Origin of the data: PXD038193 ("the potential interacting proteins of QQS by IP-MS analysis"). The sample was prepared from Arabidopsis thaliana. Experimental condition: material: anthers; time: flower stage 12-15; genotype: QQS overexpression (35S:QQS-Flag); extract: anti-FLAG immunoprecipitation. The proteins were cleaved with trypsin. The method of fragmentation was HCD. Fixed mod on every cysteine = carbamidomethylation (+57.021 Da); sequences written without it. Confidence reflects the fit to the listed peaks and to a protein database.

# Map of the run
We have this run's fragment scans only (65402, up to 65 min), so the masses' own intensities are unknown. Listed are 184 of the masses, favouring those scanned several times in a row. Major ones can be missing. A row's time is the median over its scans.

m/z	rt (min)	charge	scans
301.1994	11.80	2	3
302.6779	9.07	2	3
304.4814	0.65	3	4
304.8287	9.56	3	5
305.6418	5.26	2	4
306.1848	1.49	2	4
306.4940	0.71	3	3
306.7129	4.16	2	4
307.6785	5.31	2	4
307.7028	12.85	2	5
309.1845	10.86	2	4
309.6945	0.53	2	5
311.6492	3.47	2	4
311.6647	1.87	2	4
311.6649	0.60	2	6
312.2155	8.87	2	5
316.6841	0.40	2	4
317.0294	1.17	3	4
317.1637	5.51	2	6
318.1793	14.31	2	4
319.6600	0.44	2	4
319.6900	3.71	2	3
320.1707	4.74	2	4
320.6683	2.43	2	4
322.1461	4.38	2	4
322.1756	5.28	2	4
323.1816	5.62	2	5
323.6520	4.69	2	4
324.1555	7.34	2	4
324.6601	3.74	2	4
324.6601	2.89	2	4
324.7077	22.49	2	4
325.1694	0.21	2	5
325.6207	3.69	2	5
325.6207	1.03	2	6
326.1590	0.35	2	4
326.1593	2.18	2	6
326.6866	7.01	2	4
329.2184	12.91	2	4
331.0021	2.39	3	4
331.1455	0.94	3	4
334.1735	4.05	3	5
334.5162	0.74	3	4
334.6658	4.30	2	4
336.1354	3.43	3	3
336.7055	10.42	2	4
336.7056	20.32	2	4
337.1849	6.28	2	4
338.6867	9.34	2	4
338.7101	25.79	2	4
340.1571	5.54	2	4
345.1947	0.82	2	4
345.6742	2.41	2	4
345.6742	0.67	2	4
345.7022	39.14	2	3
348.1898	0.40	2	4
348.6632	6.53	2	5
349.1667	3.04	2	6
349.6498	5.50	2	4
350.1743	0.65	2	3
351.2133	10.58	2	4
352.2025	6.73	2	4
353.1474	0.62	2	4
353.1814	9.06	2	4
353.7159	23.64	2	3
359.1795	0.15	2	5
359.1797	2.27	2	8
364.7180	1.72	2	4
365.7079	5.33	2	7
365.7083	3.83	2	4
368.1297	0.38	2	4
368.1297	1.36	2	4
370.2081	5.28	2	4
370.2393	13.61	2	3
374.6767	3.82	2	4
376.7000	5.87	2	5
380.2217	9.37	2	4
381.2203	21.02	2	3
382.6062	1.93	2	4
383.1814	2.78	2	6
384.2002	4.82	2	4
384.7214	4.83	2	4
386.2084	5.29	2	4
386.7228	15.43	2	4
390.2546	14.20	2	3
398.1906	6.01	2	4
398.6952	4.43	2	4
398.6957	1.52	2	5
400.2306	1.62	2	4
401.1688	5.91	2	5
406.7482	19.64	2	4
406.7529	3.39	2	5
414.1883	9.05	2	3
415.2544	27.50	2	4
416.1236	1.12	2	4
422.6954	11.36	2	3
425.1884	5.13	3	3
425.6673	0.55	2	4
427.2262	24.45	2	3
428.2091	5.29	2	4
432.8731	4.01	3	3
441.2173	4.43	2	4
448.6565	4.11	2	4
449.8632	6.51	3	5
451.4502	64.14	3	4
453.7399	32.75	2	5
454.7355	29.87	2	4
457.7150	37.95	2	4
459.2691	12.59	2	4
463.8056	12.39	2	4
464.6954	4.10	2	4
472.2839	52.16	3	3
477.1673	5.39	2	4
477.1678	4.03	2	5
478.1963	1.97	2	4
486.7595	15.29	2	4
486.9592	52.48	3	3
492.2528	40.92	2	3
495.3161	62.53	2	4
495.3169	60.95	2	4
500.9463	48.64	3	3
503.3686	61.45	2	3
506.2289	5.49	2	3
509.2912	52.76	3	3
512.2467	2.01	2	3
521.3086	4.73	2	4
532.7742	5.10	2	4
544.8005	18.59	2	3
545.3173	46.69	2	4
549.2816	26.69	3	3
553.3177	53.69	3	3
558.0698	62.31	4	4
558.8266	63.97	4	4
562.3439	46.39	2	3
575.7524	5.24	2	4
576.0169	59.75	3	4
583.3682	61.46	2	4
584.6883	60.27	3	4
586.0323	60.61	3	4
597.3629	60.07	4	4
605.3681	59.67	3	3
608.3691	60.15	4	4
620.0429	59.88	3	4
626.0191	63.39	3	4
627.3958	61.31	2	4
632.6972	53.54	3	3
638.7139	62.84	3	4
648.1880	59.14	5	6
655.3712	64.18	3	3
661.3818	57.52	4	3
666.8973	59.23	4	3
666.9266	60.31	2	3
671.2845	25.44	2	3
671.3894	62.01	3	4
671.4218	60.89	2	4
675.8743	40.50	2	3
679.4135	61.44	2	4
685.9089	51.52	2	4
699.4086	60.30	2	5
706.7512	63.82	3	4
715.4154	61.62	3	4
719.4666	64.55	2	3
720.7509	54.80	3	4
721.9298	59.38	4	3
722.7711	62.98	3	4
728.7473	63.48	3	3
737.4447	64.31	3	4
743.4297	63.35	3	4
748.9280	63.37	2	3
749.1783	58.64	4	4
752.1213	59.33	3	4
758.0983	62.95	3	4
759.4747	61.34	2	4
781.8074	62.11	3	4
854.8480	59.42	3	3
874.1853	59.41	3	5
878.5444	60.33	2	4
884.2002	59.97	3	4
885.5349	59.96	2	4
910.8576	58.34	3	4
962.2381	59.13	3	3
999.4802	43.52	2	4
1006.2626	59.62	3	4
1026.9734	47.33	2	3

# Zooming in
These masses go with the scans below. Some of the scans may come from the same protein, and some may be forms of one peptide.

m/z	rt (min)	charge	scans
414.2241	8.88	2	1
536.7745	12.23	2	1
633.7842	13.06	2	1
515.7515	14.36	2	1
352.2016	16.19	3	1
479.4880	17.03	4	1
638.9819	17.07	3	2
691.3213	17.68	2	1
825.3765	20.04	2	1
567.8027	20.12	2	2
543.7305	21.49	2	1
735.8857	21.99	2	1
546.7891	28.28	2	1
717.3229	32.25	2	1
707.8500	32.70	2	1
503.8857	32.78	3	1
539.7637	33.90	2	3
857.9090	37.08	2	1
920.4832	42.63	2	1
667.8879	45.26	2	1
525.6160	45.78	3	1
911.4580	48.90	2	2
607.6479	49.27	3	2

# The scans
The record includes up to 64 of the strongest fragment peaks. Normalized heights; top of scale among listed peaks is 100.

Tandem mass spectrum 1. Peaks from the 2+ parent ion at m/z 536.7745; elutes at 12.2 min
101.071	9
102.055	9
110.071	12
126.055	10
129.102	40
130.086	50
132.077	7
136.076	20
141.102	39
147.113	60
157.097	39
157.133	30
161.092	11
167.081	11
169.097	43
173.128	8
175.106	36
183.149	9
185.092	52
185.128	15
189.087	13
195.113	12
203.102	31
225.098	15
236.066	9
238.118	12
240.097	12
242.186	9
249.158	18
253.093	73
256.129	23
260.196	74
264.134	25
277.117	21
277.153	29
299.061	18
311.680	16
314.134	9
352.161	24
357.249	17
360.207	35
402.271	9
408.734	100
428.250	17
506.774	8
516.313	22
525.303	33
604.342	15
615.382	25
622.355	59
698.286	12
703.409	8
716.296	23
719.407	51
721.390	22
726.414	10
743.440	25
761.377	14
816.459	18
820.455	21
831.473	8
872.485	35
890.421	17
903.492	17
Assignment: DHVYSNPIK
Estimated probability: 0.99
Protein: Probable carboxylesterase 8 (CXE8, O64640)
Fragment matches: immonium H (110.07), y(1)-H2O (129.10), y(1)-NH3 (130.09), immonium Y (136.08), y(1) (147.11), a(2) (225.10), y(2)-H2O (242.19), b(2) (253.09), y(2) (260.20), b(3) (352.16), y(3) (357.25), b(6)-H2O (698.29), b(6) (716.30), y(6) (721.39), y(7) (820.46)
Another precursor seems to contribute: APSPPPPPPSK [z=2] - b(2) (169.10), b(3) (256.13), y(4) (428.25), y(5) (525.30), y(6) (622.36), y(7) (719.41), y(8) (816.46), y(9) (903.49)

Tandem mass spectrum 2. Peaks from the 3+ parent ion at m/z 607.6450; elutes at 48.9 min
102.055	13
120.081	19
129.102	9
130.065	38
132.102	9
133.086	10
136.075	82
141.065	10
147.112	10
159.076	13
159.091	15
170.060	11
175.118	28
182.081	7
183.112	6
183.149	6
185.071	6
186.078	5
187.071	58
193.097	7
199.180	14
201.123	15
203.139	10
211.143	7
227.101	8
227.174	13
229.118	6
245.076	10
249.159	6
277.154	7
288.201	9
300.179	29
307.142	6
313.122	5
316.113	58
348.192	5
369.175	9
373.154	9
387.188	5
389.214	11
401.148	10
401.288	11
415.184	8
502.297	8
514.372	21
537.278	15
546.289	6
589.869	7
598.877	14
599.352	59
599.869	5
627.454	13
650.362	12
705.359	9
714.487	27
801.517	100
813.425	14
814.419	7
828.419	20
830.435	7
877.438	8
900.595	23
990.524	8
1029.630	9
Assignment: FPSTLINGYGGDPLVDR
Estimated probability: 0.90
Protein: Probable carboxylesterase 8 (CXE8, O64640)
Fragment matches: immonium F (120.08), immonium Y (136.08), y(1) (175.12), y(5)^2+ (300.18), y(3) (389.21), y(4) (502.30), b(5) (546.29), y(5) (599.35), y(8) (828.42), b(8) (830.44)

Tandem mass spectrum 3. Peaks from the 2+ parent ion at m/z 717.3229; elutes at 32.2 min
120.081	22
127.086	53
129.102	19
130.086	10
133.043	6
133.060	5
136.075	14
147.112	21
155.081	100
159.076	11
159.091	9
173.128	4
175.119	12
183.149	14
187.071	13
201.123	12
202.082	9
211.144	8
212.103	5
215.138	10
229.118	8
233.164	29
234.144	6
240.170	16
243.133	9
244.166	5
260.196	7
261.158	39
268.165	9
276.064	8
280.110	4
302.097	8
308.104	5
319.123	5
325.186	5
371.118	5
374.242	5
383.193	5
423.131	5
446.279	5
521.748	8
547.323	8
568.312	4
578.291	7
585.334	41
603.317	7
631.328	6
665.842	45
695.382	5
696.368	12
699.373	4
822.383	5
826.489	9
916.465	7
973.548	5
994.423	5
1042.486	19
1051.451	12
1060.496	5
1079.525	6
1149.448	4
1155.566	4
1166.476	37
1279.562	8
Assignment: GPIN(deam)GGDCDTWLK
Estimated probability: 0.99
Protein: Probable carboxylesterase 8 (CXE8, O64640)
Fragment matches: a(2) (127.09), y(1)-H2O (129.10), y(1)-NH3 (130.09), immonium C(cam) (133.04), y(1) (147.11), b(2) (155.08), immonium W (159.09), a(3) (240.17), y(2) (260.20), b(3) (268.17), b(4) (383.19), y(3) (446.28), y(4) (547.32), y(6) (822.38), y(8) (994.42), y(9) (1051.45), y(10)-NH3 (1149.45), y(10) (1166.48), y(11) (1279.56)

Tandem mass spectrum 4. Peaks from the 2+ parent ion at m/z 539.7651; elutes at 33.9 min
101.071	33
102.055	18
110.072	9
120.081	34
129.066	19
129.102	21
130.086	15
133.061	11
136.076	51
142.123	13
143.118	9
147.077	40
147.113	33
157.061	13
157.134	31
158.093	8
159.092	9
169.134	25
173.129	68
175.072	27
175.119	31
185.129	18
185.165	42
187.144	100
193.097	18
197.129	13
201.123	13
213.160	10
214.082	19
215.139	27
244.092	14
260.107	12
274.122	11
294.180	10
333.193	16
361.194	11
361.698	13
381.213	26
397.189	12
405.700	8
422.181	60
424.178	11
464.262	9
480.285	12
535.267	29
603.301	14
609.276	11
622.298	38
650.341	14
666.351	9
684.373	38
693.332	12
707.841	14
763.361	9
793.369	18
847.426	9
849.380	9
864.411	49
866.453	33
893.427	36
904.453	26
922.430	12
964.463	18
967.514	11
Assignment: SSGYGFVSFK
Estimated probability: 0.99
Protein: hypothetical protein (AN1_LOCUS17500, A0A654FMW9)
Fragment matches: immonium F (120.08), y(1)-H2O (129.10), y(1)-NH3 (130.09), immonium Y (136.08), a(2) (147.08), y(1) (147.11), b(2)-H2O (157.06), b(2) (175.07), b(3)-H2O (214.08), y(2) (294.18), y(3) (381.21), y(4) (480.29), y(6)-H2O (666.35), y(6) (684.37), y(7) (847.43), y(8) (904.45)

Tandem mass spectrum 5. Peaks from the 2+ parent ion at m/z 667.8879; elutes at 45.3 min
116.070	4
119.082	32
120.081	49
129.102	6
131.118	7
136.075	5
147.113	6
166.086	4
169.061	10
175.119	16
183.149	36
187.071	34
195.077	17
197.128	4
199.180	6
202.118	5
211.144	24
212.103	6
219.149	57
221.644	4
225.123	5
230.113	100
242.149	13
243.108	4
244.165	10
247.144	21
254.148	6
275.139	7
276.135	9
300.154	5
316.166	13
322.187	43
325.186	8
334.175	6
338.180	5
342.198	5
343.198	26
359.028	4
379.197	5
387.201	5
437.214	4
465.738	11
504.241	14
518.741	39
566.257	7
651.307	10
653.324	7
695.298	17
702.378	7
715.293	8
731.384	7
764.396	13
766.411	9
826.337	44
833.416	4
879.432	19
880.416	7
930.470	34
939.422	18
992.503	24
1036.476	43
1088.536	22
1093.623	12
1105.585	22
Assignment: LQTIILSVEYR
Estimated probability: 0.90
Protein: Probable carboxylesterase 8 (CXE8, O64640)
Fragment matches: immonium Y (136.08), y(1) (175.12), b(2)-NH3 (225.12), b(2) (242.15), b(3)-H2O (325.19), y(2) (338.18), b(3) (343.20), y(5) (653.32), y(6) (766.41), y(9) (1093.62)
Another precursor seems to contribute: EGLPLMEEDFR [z=2] - b(2) (187.07), b(3) (300.15), y(2) (322.19), y(3) (437.21), y(4) (566.26), y(5) (695.30), y(6) (826.34), y(7) (939.42), y(8) (1036.48)

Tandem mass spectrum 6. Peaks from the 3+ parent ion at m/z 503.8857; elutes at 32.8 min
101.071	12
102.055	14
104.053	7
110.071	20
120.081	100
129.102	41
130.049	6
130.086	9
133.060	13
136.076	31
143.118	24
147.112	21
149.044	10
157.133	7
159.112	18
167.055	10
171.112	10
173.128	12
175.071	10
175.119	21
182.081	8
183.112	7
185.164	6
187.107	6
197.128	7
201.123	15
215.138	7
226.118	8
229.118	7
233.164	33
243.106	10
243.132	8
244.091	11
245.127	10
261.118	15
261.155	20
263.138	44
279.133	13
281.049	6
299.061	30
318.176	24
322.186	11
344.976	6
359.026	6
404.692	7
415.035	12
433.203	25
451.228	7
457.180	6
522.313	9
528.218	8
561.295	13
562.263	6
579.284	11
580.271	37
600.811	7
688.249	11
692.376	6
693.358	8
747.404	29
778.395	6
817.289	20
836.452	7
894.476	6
Assignment: DGFHACELFDGNK
Estimated probability: 0.99
Protein: Probable carboxylesterase 8 (CXE8, O64640)
Fragment matches: immonium E (102.06), immonium H (110.07), immonium F (120.08), y(1)-H2O (129.10), y(1)-NH3 (130.09), y(1) (147.11), y(2) (261.16), y(3) (318.18), y(4) (433.20), b(4) (457.18), b(5) (528.22), y(5)-H2O (562.26), y(5) (580.27), b(6) (688.25), y(6) (693.36), b(7) (817.29)

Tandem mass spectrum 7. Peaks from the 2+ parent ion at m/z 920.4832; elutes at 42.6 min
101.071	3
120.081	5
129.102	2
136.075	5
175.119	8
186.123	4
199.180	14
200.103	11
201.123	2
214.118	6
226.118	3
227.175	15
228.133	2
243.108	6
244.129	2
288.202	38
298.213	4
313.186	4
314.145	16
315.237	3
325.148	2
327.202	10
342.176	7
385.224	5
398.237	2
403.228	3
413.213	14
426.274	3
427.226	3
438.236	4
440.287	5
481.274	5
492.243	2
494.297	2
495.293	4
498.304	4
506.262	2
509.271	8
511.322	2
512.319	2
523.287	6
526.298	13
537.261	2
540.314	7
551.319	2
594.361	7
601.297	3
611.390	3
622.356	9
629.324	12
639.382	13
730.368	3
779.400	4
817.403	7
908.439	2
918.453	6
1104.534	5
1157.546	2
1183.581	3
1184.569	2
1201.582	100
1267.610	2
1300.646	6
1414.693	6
Assignment: LIAQNVPWTSTPEDIR
Estimated probability: 0.99
Protein: hypothetical protein (AN1_LOCUS17500, A0A654FMW9)
Fragment matches: immonium Q (101.07), y(1) (175.12), int. NV-CO (186.12), a(2) (199.18), int. AQ (200.10), int. NV (214.12), b(2) (227.18), int. QN (243.11), y(2) (288.20), b(3) (298.21), int. IAQ (313.19), int. AQN (314.15), int. QNV (342.18), y(3)-H2O (385.22), y(3) (403.23), int. AQNV (413.21), b(4) (426.27), int. IAQN (427.23), a(5) (512.32), b(5)-NH3 (523.29), b(5) (540.31), y(10)^2+ (601.30), a(6) (611.39), b(6)-NH3 (622.36), y(5) (629.32), b(6) (639.38), y(6) (730.37), y(7) (817.40), y(8) (918.45), y(9) (1104.53), y(10)-H2O (1183.58), y(10)-NH3 (1184.57), y(10) (1201.58), y(11) (1300.65), y(12) (1414.69)

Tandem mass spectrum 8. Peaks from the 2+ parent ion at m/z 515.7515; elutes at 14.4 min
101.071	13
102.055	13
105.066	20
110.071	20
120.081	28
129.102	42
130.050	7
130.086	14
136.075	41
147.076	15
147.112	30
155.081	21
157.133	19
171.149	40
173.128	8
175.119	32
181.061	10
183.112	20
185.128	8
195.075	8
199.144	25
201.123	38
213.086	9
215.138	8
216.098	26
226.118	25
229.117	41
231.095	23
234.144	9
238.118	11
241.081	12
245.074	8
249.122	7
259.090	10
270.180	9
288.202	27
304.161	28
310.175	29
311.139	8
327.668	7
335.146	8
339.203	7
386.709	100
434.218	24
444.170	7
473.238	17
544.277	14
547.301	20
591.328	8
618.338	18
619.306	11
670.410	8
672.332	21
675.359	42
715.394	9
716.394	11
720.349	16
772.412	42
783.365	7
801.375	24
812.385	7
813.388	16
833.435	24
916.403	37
Assignment: EEPGAIVCR
Estimated probability: 0.99
Protein: Selenoprotein O (AXX17_At5g12450, A0A178U9F5)
Fragment matches: a(1) (102.06), y(1) (175.12), int. PGA (226.12), a(2) (231.10), b(2)-H2O (241.08), b(2) (259.09), y(2) (335.15), int. PGAI (339.20), y(7)^2+ (386.71), y(3) (434.22), y(4) (547.30), y(5) (618.34), y(6) (675.36), y(7) (772.41)

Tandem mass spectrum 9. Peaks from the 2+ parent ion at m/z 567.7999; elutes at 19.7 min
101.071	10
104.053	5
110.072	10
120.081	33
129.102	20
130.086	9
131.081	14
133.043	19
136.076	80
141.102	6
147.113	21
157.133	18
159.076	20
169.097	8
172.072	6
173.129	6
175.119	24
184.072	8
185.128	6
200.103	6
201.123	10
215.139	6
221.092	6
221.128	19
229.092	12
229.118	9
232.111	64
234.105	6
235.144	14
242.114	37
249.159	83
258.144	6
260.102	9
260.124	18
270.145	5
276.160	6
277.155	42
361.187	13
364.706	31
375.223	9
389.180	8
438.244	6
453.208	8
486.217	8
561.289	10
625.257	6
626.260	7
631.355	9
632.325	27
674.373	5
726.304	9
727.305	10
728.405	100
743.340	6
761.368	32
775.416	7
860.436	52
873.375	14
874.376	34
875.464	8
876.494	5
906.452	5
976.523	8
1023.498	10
Assignment: SATFPSQIQR
Estimated probability: 0.99
Protein: DEAD-box ATP-dependent RNA helicase 11 (RH11, Q8LA13)
Fragment matches: immonium Q (101.07), immonium F (120.08), a(2) (131.08), b(2) (159.08), y(1) (175.12), b(3)-H2O (242.11), b(3) (260.12), y(6)^2+ (364.71), b(4)-H2O (389.18), y(7)^2+ (438.24), y(5) (631.36), y(6) (728.41), y(8) (976.52)

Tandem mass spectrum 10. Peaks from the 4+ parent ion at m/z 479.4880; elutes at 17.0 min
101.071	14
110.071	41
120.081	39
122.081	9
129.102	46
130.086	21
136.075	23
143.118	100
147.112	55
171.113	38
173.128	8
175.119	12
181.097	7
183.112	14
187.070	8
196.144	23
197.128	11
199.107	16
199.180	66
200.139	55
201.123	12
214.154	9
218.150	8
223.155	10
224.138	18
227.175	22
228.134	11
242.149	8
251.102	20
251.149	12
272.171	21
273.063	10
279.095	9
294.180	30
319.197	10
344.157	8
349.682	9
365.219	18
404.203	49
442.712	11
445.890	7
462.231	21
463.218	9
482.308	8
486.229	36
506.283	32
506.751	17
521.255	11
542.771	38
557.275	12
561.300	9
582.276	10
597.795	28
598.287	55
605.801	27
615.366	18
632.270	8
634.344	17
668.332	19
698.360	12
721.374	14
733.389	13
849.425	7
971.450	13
Assignment: GLDYLHSQGTSTSHGNIK
Estimated probability: 0.60
Protein: Probable inactive receptor kinase At1g48480 (RKL1, Q9LP77), if the peptide is right
Fragment matches: immonium Q (101.07), immonium H (110.07), y(1)-H2O (129.10), y(1)-NH3 (130.09), immonium Y (136.08), a(2) (143.12), y(1) (147.11), b(2) (171.11), b(9)^2+ (486.23), y(16)^3+ (582.28), b(9) (971.45)

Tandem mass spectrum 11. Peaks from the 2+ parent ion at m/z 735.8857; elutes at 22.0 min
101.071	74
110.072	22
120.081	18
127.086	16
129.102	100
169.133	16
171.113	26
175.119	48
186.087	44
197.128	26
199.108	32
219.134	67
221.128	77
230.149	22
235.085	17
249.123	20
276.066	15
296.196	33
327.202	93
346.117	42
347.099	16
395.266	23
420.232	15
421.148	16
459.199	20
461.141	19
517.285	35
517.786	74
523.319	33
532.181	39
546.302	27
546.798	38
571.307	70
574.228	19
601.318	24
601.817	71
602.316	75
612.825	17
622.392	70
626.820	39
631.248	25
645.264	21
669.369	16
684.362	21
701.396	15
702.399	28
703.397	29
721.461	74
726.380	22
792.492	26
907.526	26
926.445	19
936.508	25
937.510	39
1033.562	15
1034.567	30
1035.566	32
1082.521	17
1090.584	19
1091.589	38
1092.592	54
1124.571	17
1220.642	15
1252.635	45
Assignment: PTKPVVVADCGQLS
Estimated probability: 0.99
Protein: Peptidyl-prolyl cis-trans isomerase CYP18-3 (CYP18-3, P34790)
Fragment matches: immonium Q (101.07), a(2) (171.11), b(2) (199.11), y(2) (219.13), int. PVV (296.20), b(3) (327.20), int. CGQ (346.12), int. ADC (347.10), int. PVVV (395.27), int. CGQL (459.20), int. DCGQ (461.14), b(5) (523.32), b(6) (622.39), b(12)^2+ (626.82), b(7) (721.46), b(8) (792.49), b(9) (907.53), b(11) (1124.57), b(12) (1252.64)

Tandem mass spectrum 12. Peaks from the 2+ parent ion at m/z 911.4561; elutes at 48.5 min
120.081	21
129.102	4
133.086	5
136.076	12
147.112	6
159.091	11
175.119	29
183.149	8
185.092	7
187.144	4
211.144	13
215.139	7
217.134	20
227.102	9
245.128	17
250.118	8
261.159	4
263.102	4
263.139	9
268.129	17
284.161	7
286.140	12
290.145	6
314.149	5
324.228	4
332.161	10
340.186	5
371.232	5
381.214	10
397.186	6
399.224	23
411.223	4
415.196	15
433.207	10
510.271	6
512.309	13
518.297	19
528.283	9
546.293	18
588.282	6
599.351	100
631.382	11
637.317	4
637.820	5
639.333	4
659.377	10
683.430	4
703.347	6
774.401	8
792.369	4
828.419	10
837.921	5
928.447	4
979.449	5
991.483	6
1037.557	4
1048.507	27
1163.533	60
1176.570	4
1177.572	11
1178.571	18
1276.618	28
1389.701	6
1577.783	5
Against scan 2, this peptide measures about 0.98 Da heavier. Shared peaks include that scan's b(5), y(1), y(5) and y(8).
Assignment: FPSTLIN(deam)GYGGDPLVDR
Estimated probability: 0.99
Protein: Probable carboxylesterase 8 (CXE8, O64640)
Fragment matches: immonium F (120.08), immonium Y (136.08), y(1) (175.12), int. PL-CO (183.15), int. PS (185.09), int. TL-CO (187.14), int. PL (211.14), int. TL (215.14), a(2) (217.13), b(2) (245.13), int. PST-H2O (268.13), int. PST (286.14), y(2) (290.15), b(3)-H2O (314.15), b(3) (332.16), int. PSTL (399.22), b(4)-H2O (415.20), b(4) (433.21), int. PSTLI (512.31), a(5) (518.30), b(5)-H2O (528.28), b(5) (546.29), y(5) (599.35), a(6) (631.38), b(6) (659.38), b(7) (774.40), y(8) (828.42), y(16)^2+ (837.92), y(9) (991.48), y(10) (1048.51), y(11) (1163.53), y(12) (1276.62), y(13) (1389.70), y(15) (1577.78)

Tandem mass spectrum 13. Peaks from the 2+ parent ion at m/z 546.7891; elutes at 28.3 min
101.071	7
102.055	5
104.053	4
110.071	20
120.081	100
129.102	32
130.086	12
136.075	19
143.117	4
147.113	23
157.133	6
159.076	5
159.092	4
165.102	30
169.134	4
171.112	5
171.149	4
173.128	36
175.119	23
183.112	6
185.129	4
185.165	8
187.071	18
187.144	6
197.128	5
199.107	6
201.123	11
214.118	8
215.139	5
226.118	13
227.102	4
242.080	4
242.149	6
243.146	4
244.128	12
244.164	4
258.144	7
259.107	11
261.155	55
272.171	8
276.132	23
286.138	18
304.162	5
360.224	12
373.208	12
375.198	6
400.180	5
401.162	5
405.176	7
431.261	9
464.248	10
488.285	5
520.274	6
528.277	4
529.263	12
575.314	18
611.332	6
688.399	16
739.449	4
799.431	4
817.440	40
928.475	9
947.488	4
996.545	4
Assignment: FQELSLAER
Estimated probability: 0.99
Protein: DnaJ protein ERDJ2B (ERDJ2B, F4JIN3)
Fragment matches: immonium Q (101.07), immonium E (102.06), immonium F (120.08), y(1) (175.12), b(2)-NH3 (259.11), b(2) (276.13), y(2) (304.16), y(3) (375.20), b(3) (405.18), y(8)-H2O^2+ (464.25), y(4) (488.29), y(5) (575.31), y(6) (688.40), y(7)-H2O (799.43), y(7) (817.44), y(8)-NH3 (928.48)

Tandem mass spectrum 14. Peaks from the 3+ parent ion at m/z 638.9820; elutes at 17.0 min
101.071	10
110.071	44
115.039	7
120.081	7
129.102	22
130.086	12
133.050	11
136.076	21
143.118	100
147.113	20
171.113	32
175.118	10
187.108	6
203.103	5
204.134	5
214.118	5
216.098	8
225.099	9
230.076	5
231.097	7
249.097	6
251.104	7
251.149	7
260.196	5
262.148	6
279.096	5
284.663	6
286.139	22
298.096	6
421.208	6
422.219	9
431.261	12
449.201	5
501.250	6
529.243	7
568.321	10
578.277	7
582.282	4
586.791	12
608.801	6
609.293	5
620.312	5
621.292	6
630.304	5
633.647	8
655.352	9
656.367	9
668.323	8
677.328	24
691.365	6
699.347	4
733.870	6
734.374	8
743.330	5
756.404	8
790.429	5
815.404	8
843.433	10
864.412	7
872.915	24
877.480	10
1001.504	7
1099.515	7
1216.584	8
Assignment: GLDYLHSQGTSTSHGNIK
Estimated probability: 0.99
Protein: Probable inactive receptor kinase At1g48480 (RKL1, Q9LP77)
Fragment matches: immonium Q (101.07), immonium H (110.07), y(1)-H2O (129.10), y(1)-NH3 (130.09), immonium Y (136.08), a(2) (143.12), y(1) (147.11), b(2) (171.11), int. SQ (216.10), int. HS (225.10), int. DY-CO (251.10), int. LH (251.15), y(2) (260.20), int. DY (279.10), y(5)^2+ (284.66), b(3) (286.14), a(4) (421.21), y(8)^2+ (422.22), y(4) (431.26), b(4) (449.20), y(10)^2+ (501.25), int. DYLH (529.24), y(5) (568.32), y(16)^3+ (582.28), y(12)^2+ (608.80), y(6) (655.35), y(13)-H2O^2+ (668.32), y(13)^2+ (677.33), b(6) (699.35), y(14)^2+ (733.87), y(14)^2+ isotope (734.37), y(7) (756.40), y(15)^2+ (815.40), y(8) (843.43), y(16)-NH3^2+ (864.41), y(16)^2+ (872.92), y(10) (1001.50), y(12) (1216.58)

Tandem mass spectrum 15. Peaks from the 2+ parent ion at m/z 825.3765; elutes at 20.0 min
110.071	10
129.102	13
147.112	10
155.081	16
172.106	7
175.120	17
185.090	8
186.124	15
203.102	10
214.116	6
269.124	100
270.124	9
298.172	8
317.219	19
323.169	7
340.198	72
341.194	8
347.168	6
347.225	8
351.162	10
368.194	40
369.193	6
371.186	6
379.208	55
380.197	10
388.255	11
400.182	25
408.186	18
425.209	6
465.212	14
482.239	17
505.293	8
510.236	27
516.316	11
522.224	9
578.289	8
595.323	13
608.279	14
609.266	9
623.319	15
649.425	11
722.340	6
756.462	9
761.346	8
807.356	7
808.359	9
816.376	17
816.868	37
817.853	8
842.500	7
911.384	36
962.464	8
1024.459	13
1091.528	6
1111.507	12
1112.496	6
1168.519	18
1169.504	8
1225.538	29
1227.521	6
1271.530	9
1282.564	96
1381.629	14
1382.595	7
Assignment: PGNVGGGSLSSENDGFR
Estimated probability: 0.99
Protein: Nicalin (At3g44330, A0A654FDL4)
Fragment matches: b(2) (155.08), y(1) (175.12), int. NV-CO (186.12), int. NV (214.12), b(3) (269.12), a(4) (340.20), b(4)-NH3 (351.16), b(4) (368.19), y(3) (379.21), b(5)-NH3 (408.19), b(5) (425.21), b(6)-NH3 (465.21), b(6) (482.24), b(7)-NH3 (522.22), y(5) (608.28), b(8)-NH3 (609.27), b(9)-NH3 (722.34), p-H2O^2+ (816.38), p-NH3^2+ (816.87), y(8) (911.38), y(9) (1024.46), y(10) (1111.51), y(11) (1168.52), y(12) (1225.54), b(14) (1271.53), y(13) (1282.56), y(14) (1381.63)

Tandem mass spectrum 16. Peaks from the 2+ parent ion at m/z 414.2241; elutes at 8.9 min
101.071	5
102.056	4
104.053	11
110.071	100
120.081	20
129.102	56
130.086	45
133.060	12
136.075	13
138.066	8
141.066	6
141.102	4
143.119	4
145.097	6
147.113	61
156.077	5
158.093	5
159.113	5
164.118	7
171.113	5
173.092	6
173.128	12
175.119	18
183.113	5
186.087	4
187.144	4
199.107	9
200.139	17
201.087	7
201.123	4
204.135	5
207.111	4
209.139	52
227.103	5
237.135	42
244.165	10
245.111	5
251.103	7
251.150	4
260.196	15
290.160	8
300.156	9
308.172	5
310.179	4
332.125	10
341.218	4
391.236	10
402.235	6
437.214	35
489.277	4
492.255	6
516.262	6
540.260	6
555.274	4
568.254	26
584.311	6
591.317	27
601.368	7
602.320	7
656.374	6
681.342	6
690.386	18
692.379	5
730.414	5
Assignment: HVAEMLK
Estimated probability: 0.99
Protein: Probable carboxylesterase 8 (CXE8, O64640)
Fragment matches: immonium E (102.06), immonium M (104.05), immonium H (110.07), y(1)-H2O (129.10), y(1)-NH3 (130.09), int. VA-CO (143.12), y(1) (147.11), int. VA (171.11), int. AE-CO (173.09), int. AE (201.09), a(2) (209.14), b(2) (237.14), y(2) (260.20), b(3)-H2O (290.16), int. VAE (300.16), b(3) (308.17), int. AEM (332.13), y(3) (391.24), b(4) (437.21), a(5) (540.26), b(5) (568.25), y(5) (591.32), b(6) (681.34), y(6) (690.39)

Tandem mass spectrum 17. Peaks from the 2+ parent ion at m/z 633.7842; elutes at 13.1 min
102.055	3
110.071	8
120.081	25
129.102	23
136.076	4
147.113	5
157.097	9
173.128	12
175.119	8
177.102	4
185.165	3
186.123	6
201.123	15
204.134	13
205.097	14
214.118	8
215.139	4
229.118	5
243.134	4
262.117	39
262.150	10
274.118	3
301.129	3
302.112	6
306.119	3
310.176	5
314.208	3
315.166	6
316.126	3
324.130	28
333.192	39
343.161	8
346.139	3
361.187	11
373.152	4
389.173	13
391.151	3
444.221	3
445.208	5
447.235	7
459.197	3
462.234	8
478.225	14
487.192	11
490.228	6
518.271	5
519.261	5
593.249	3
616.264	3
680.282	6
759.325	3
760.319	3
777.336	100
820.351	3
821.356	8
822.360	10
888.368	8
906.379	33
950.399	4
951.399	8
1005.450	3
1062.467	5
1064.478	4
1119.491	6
Assignment: FGGVEPSDSESR
Estimated probability: 0.99
Protein: Probable carboxylesterase 8 (CXE8, O64640)
Fragment matches: immonium E (102.06), immonium F (120.08), int. GV-CO (129.10), int. GV (157.10), y(1) (175.12), a(2) (177.10), int. VE-CO (201.12), b(2) (205.10), int. GGV (214.12), int. VE (229.12), b(3) (262.12), y(2) (262.15), a(4) (333.19), int. GGVE (343.16), b(4) (361.19), y(7)^2+ (389.17), a(5) (462.23), y(4) (478.23), b(5) (490.23), y(5) (593.25), y(6) (680.28), y(7)-H2O (759.33), y(7) (777.34), y(8)-H2O (888.37), y(8) (906.38), y(9) (1005.45), y(10) (1062.47), y(11) (1119.49)

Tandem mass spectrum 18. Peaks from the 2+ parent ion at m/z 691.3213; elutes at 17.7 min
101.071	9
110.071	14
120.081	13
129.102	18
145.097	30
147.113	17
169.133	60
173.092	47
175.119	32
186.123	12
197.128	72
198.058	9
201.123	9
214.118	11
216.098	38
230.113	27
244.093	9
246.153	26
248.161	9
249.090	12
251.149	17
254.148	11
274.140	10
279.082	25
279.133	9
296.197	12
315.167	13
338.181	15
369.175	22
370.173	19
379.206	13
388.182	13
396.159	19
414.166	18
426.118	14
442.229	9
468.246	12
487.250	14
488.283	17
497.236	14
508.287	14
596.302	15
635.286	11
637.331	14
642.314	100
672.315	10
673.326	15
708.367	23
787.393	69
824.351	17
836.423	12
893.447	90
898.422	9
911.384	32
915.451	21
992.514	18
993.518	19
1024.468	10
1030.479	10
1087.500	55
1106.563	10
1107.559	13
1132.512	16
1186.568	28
Relative to scan 15, the neutral mass is about 268.11 Da lighter. The peaks in common include that scan's y(1), y(3), y(8) and y(9).
Assignment: VGGGSLSSENDGFR
Estimated probability: 0.90
Protein: Nicalin (At3g44330, A0A654FDL4)
Fragment matches: immonium F (120.08), a(2) (129.10), y(1) (175.12), a(3) (186.12), b(3) (214.12), y(3) (379.21), y(7) (824.35), y(8) (911.38), y(9) (1024.47)

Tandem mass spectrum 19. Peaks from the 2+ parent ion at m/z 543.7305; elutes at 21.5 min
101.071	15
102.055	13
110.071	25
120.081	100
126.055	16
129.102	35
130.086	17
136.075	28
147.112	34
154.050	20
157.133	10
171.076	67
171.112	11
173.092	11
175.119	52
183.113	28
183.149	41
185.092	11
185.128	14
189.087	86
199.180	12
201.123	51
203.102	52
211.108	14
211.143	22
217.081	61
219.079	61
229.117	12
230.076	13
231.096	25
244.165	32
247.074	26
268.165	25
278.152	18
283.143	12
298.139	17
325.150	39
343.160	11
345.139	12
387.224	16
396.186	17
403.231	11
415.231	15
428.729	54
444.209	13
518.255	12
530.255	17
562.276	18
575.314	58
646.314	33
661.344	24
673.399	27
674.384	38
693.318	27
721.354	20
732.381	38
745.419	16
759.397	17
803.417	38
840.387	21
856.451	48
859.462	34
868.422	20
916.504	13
Assignment: DMFYDGNPK
Estimated probability: 0.99
Protein: Selenoprotein O (AXX17_At5g12450, A0A178U9F5)
Fragment matches: immonium F (120.08), y(1)-H2O (129.10), y(1)-NH3 (130.09), immonium Y (136.08), y(1) (147.11), a(2) (219.08), y(2) (244.17), b(2) (247.07), y(4) (415.23), y(5) (530.26), y(6) (693.32), y(7) (840.39)

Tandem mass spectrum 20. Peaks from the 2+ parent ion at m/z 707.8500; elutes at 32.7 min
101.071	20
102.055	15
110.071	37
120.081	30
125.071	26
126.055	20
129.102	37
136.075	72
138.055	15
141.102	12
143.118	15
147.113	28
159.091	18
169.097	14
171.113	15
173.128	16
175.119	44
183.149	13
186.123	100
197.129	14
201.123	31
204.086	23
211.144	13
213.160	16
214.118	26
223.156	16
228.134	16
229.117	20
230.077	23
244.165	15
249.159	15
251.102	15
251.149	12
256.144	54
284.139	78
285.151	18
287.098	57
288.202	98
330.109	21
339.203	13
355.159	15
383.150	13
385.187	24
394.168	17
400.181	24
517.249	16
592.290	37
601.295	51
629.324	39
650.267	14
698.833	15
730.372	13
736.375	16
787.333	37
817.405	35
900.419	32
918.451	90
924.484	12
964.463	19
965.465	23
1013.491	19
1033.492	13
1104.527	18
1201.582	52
Against scan 7, this peptide measures about 425.27 Da lighter. Shared peaks include that scan's y(2), y(5), y(6), y(7), y(8), y(9), y(10) and y(10)^2+. Moved by the same mass: that scan's b(6) to 214.12 (b(2) here).
Assignment: NVPWTSTPEDIR
Estimated probability: 0.99
Protein: hypothetical protein (AN1_LOCUS17500, A0A654FMW9)
Fragment matches: immonium E (102.06), immonium W (159.09), y(1) (175.12), a(2) (186.12), b(2) (214.12), y(2) (288.20), int. PWT (385.19), y(10)-H2O^2+ (592.29), y(10)^2+ (601.30), y(5) (629.32), y(6) (730.37), y(7) (817.41), y(8) (918.45), y(9) (1104.53), y(10) (1201.58)

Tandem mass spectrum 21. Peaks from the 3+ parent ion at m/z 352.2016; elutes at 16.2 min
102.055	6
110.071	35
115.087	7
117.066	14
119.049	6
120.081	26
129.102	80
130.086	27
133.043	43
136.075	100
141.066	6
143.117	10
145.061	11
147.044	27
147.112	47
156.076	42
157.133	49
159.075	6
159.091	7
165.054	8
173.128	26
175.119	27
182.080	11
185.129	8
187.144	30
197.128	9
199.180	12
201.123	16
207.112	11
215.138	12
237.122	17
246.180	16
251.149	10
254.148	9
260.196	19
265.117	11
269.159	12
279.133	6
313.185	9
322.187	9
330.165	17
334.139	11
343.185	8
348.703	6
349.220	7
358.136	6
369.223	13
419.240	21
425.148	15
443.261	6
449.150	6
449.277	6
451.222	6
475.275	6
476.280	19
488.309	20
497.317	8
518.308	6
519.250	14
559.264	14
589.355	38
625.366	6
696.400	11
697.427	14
Assignment: SGTLAHIEVK
Estimated probability: 0.99
Protein: CENP-V/GFA domain-containing protein (AN1_LOCUS22472, A0A654G1T2)
Fragment matches: immonium E (102.06), immonium H (110.07), a(2) (117.07), y(1)-H2O (129.10), y(1)-NH3 (130.09), b(2) (145.06), y(1) (147.11), y(2) (246.18), y(5)^2+ (313.19), y(6)^2+ (348.70), y(9)-H2O^2+ (475.28), y(4) (488.31), y(5) (625.37), y(6) (696.40)

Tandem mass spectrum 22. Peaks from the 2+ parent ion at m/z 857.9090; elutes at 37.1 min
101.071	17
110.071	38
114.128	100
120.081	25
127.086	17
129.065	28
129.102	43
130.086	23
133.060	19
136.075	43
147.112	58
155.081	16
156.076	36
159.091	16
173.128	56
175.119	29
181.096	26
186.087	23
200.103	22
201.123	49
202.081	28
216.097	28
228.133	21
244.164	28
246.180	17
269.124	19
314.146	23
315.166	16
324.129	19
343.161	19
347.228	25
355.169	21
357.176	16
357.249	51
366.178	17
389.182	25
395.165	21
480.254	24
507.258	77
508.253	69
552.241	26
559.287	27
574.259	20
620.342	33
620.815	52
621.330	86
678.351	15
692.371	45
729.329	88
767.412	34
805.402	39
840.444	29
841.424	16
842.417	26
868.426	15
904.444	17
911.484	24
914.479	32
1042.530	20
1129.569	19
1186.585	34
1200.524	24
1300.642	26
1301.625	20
Assignment: AGANTNGSQFFICTVK
Estimated probability: 0.90
Protein: Peptidyl-prolyl cis-trans isomerase CYP18-3 (CYP18-3, P34790) (or a close relative)
Fragment matches: a(2) (101.07), immonium F (120.08), b(2) (129.07), y(1)-H2O (129.10), y(1)-NH3 (130.09), y(1) (147.11), b(3) (200.10), y(2) (246.18), b(4) (314.15), y(3) (347.23), y(4) (507.26), y(5) (620.34), y(6) (767.41), y(7) (914.48), y(8) (1042.53), y(9) (1129.57), y(10) (1186.59), y(11) (1300.64)

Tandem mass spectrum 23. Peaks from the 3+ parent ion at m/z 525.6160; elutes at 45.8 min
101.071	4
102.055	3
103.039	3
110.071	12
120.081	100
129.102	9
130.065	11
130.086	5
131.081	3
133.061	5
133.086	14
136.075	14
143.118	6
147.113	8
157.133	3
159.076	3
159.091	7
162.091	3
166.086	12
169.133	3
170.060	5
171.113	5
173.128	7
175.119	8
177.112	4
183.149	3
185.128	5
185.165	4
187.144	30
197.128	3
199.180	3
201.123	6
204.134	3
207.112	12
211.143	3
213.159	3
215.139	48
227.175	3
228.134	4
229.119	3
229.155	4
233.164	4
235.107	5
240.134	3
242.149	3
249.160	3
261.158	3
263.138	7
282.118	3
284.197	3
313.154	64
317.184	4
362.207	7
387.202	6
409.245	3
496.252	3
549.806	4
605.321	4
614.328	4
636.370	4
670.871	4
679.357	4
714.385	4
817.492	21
Assignment: FSIESGHPTFALIR
Estimated probability: 0.90
Protein: Probable pinoresinol-lariciresinol reductase 3 (PLR3, O65679)
Fragment matches: immonium E (102.06), immonium H (110.07), immonium F (120.08), y(1) (175.12), a(2) (207.11), b(2) (235.11), int. SGH (282.12), y(10)^2+ (549.81), y(11)-H2O^2+ (605.32), y(11)^2+ (614.33), y(12)^2+ (670.87), y(13)^2+ (714.39), y(7) (817.49)

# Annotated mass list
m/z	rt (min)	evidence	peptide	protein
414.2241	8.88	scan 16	HVAEMLK	CXE8
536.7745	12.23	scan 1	DHVYSNPIK	CXE8
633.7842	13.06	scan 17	FGGVEPSDSESR	CXE8
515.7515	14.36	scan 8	EEPGAIVCR	Selenoprotein O (A0A178U9F5)
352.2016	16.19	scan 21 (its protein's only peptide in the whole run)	SGTLAHIEVK	CENP-V/GFA domain-containing protein (A0A654G1T2) (rests on one peptide)
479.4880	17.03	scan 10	GLDYLHSQGTSTSHGNIK (uncertain)	RKL1, if the peptide is right
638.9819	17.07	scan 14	GLDYLHSQGTSTSHGNIK	RKL1
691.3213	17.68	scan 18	VGGGSLSSENDGFR	Nicalin (A0A654FDL4)
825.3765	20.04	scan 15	PGNVGGGSLSSENDGFR	Nicalin (A0A654FDL4)
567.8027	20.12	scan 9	SATFPSQIQR	RH11
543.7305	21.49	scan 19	DMFYDGNPK	Selenoprotein O (A0A178U9F5)
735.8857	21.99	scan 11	PTKPVVVADCGQLS	CYP18-3
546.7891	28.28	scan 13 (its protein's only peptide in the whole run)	FQELSLAER	ERDJ2B (rests on one peptide)
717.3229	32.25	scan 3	GPIN(deam)GGDCDTWLK	CXE8
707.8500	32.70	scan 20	NVPWTSTPEDIR	hypothetical protein (A0A654FMW9)
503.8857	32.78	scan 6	DGFHACELFDGNK	CXE8
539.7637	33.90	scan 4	SSGYGFVSFK	hypothetical protein (A0A654FMW9)
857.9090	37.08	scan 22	AGANTNGSQFFICTVK	CYP18-3 (or a close relative)
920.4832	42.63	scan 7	LIAQNVPWTSTPEDIR	hypothetical protein (A0A654FMW9)
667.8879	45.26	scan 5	LQTIILSVEYR	CXE8
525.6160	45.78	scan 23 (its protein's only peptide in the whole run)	FSIESGHPTFALIR	PLR3 (rests on one peptide)
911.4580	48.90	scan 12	FPSTLIN(deam)GYGGDPLVDR	CXE8
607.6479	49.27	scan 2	FPSTLINGYGGDPLVDR	CXE8

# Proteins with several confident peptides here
- Scans 1, 2, 3, 5, 6, 12, 16 and 17: 7 peptides of Probable carboxylesterase 8 (CXE8, O64640). These scans cover residues 98-108, 135-147, 194-205, 232-240, 253-269, 272-278 and 291-303 of its 329 residues.
- Scans 4, 7 and 20: 3 peptides of hypothetical protein (AN1_LOCUS17500, A0A654FMW9). These scans cover residues 96-111 and 230-239 of its 304 residues.
- Scans 8 and 19: 2 peptides of Selenoprotein O (AXX17_At5g12450, A0A178U9F5). These scans cover residues 269-286 of its 633 residues.
- Scans 11 and 22: 2 peptides of Peptidyl-prolyl cis-trans isomerase CYP18-3 (CYP18-3, P34790). These scans cover residues 110-125 and 159-172 of its 172 residues. 1 of the peptides could also come from a close relative.
- Scans 15 and 18: 2 peptides of Nicalin (At3g44330, A0A654FDL4). These scans cover residues 119-135 of its 565 residues.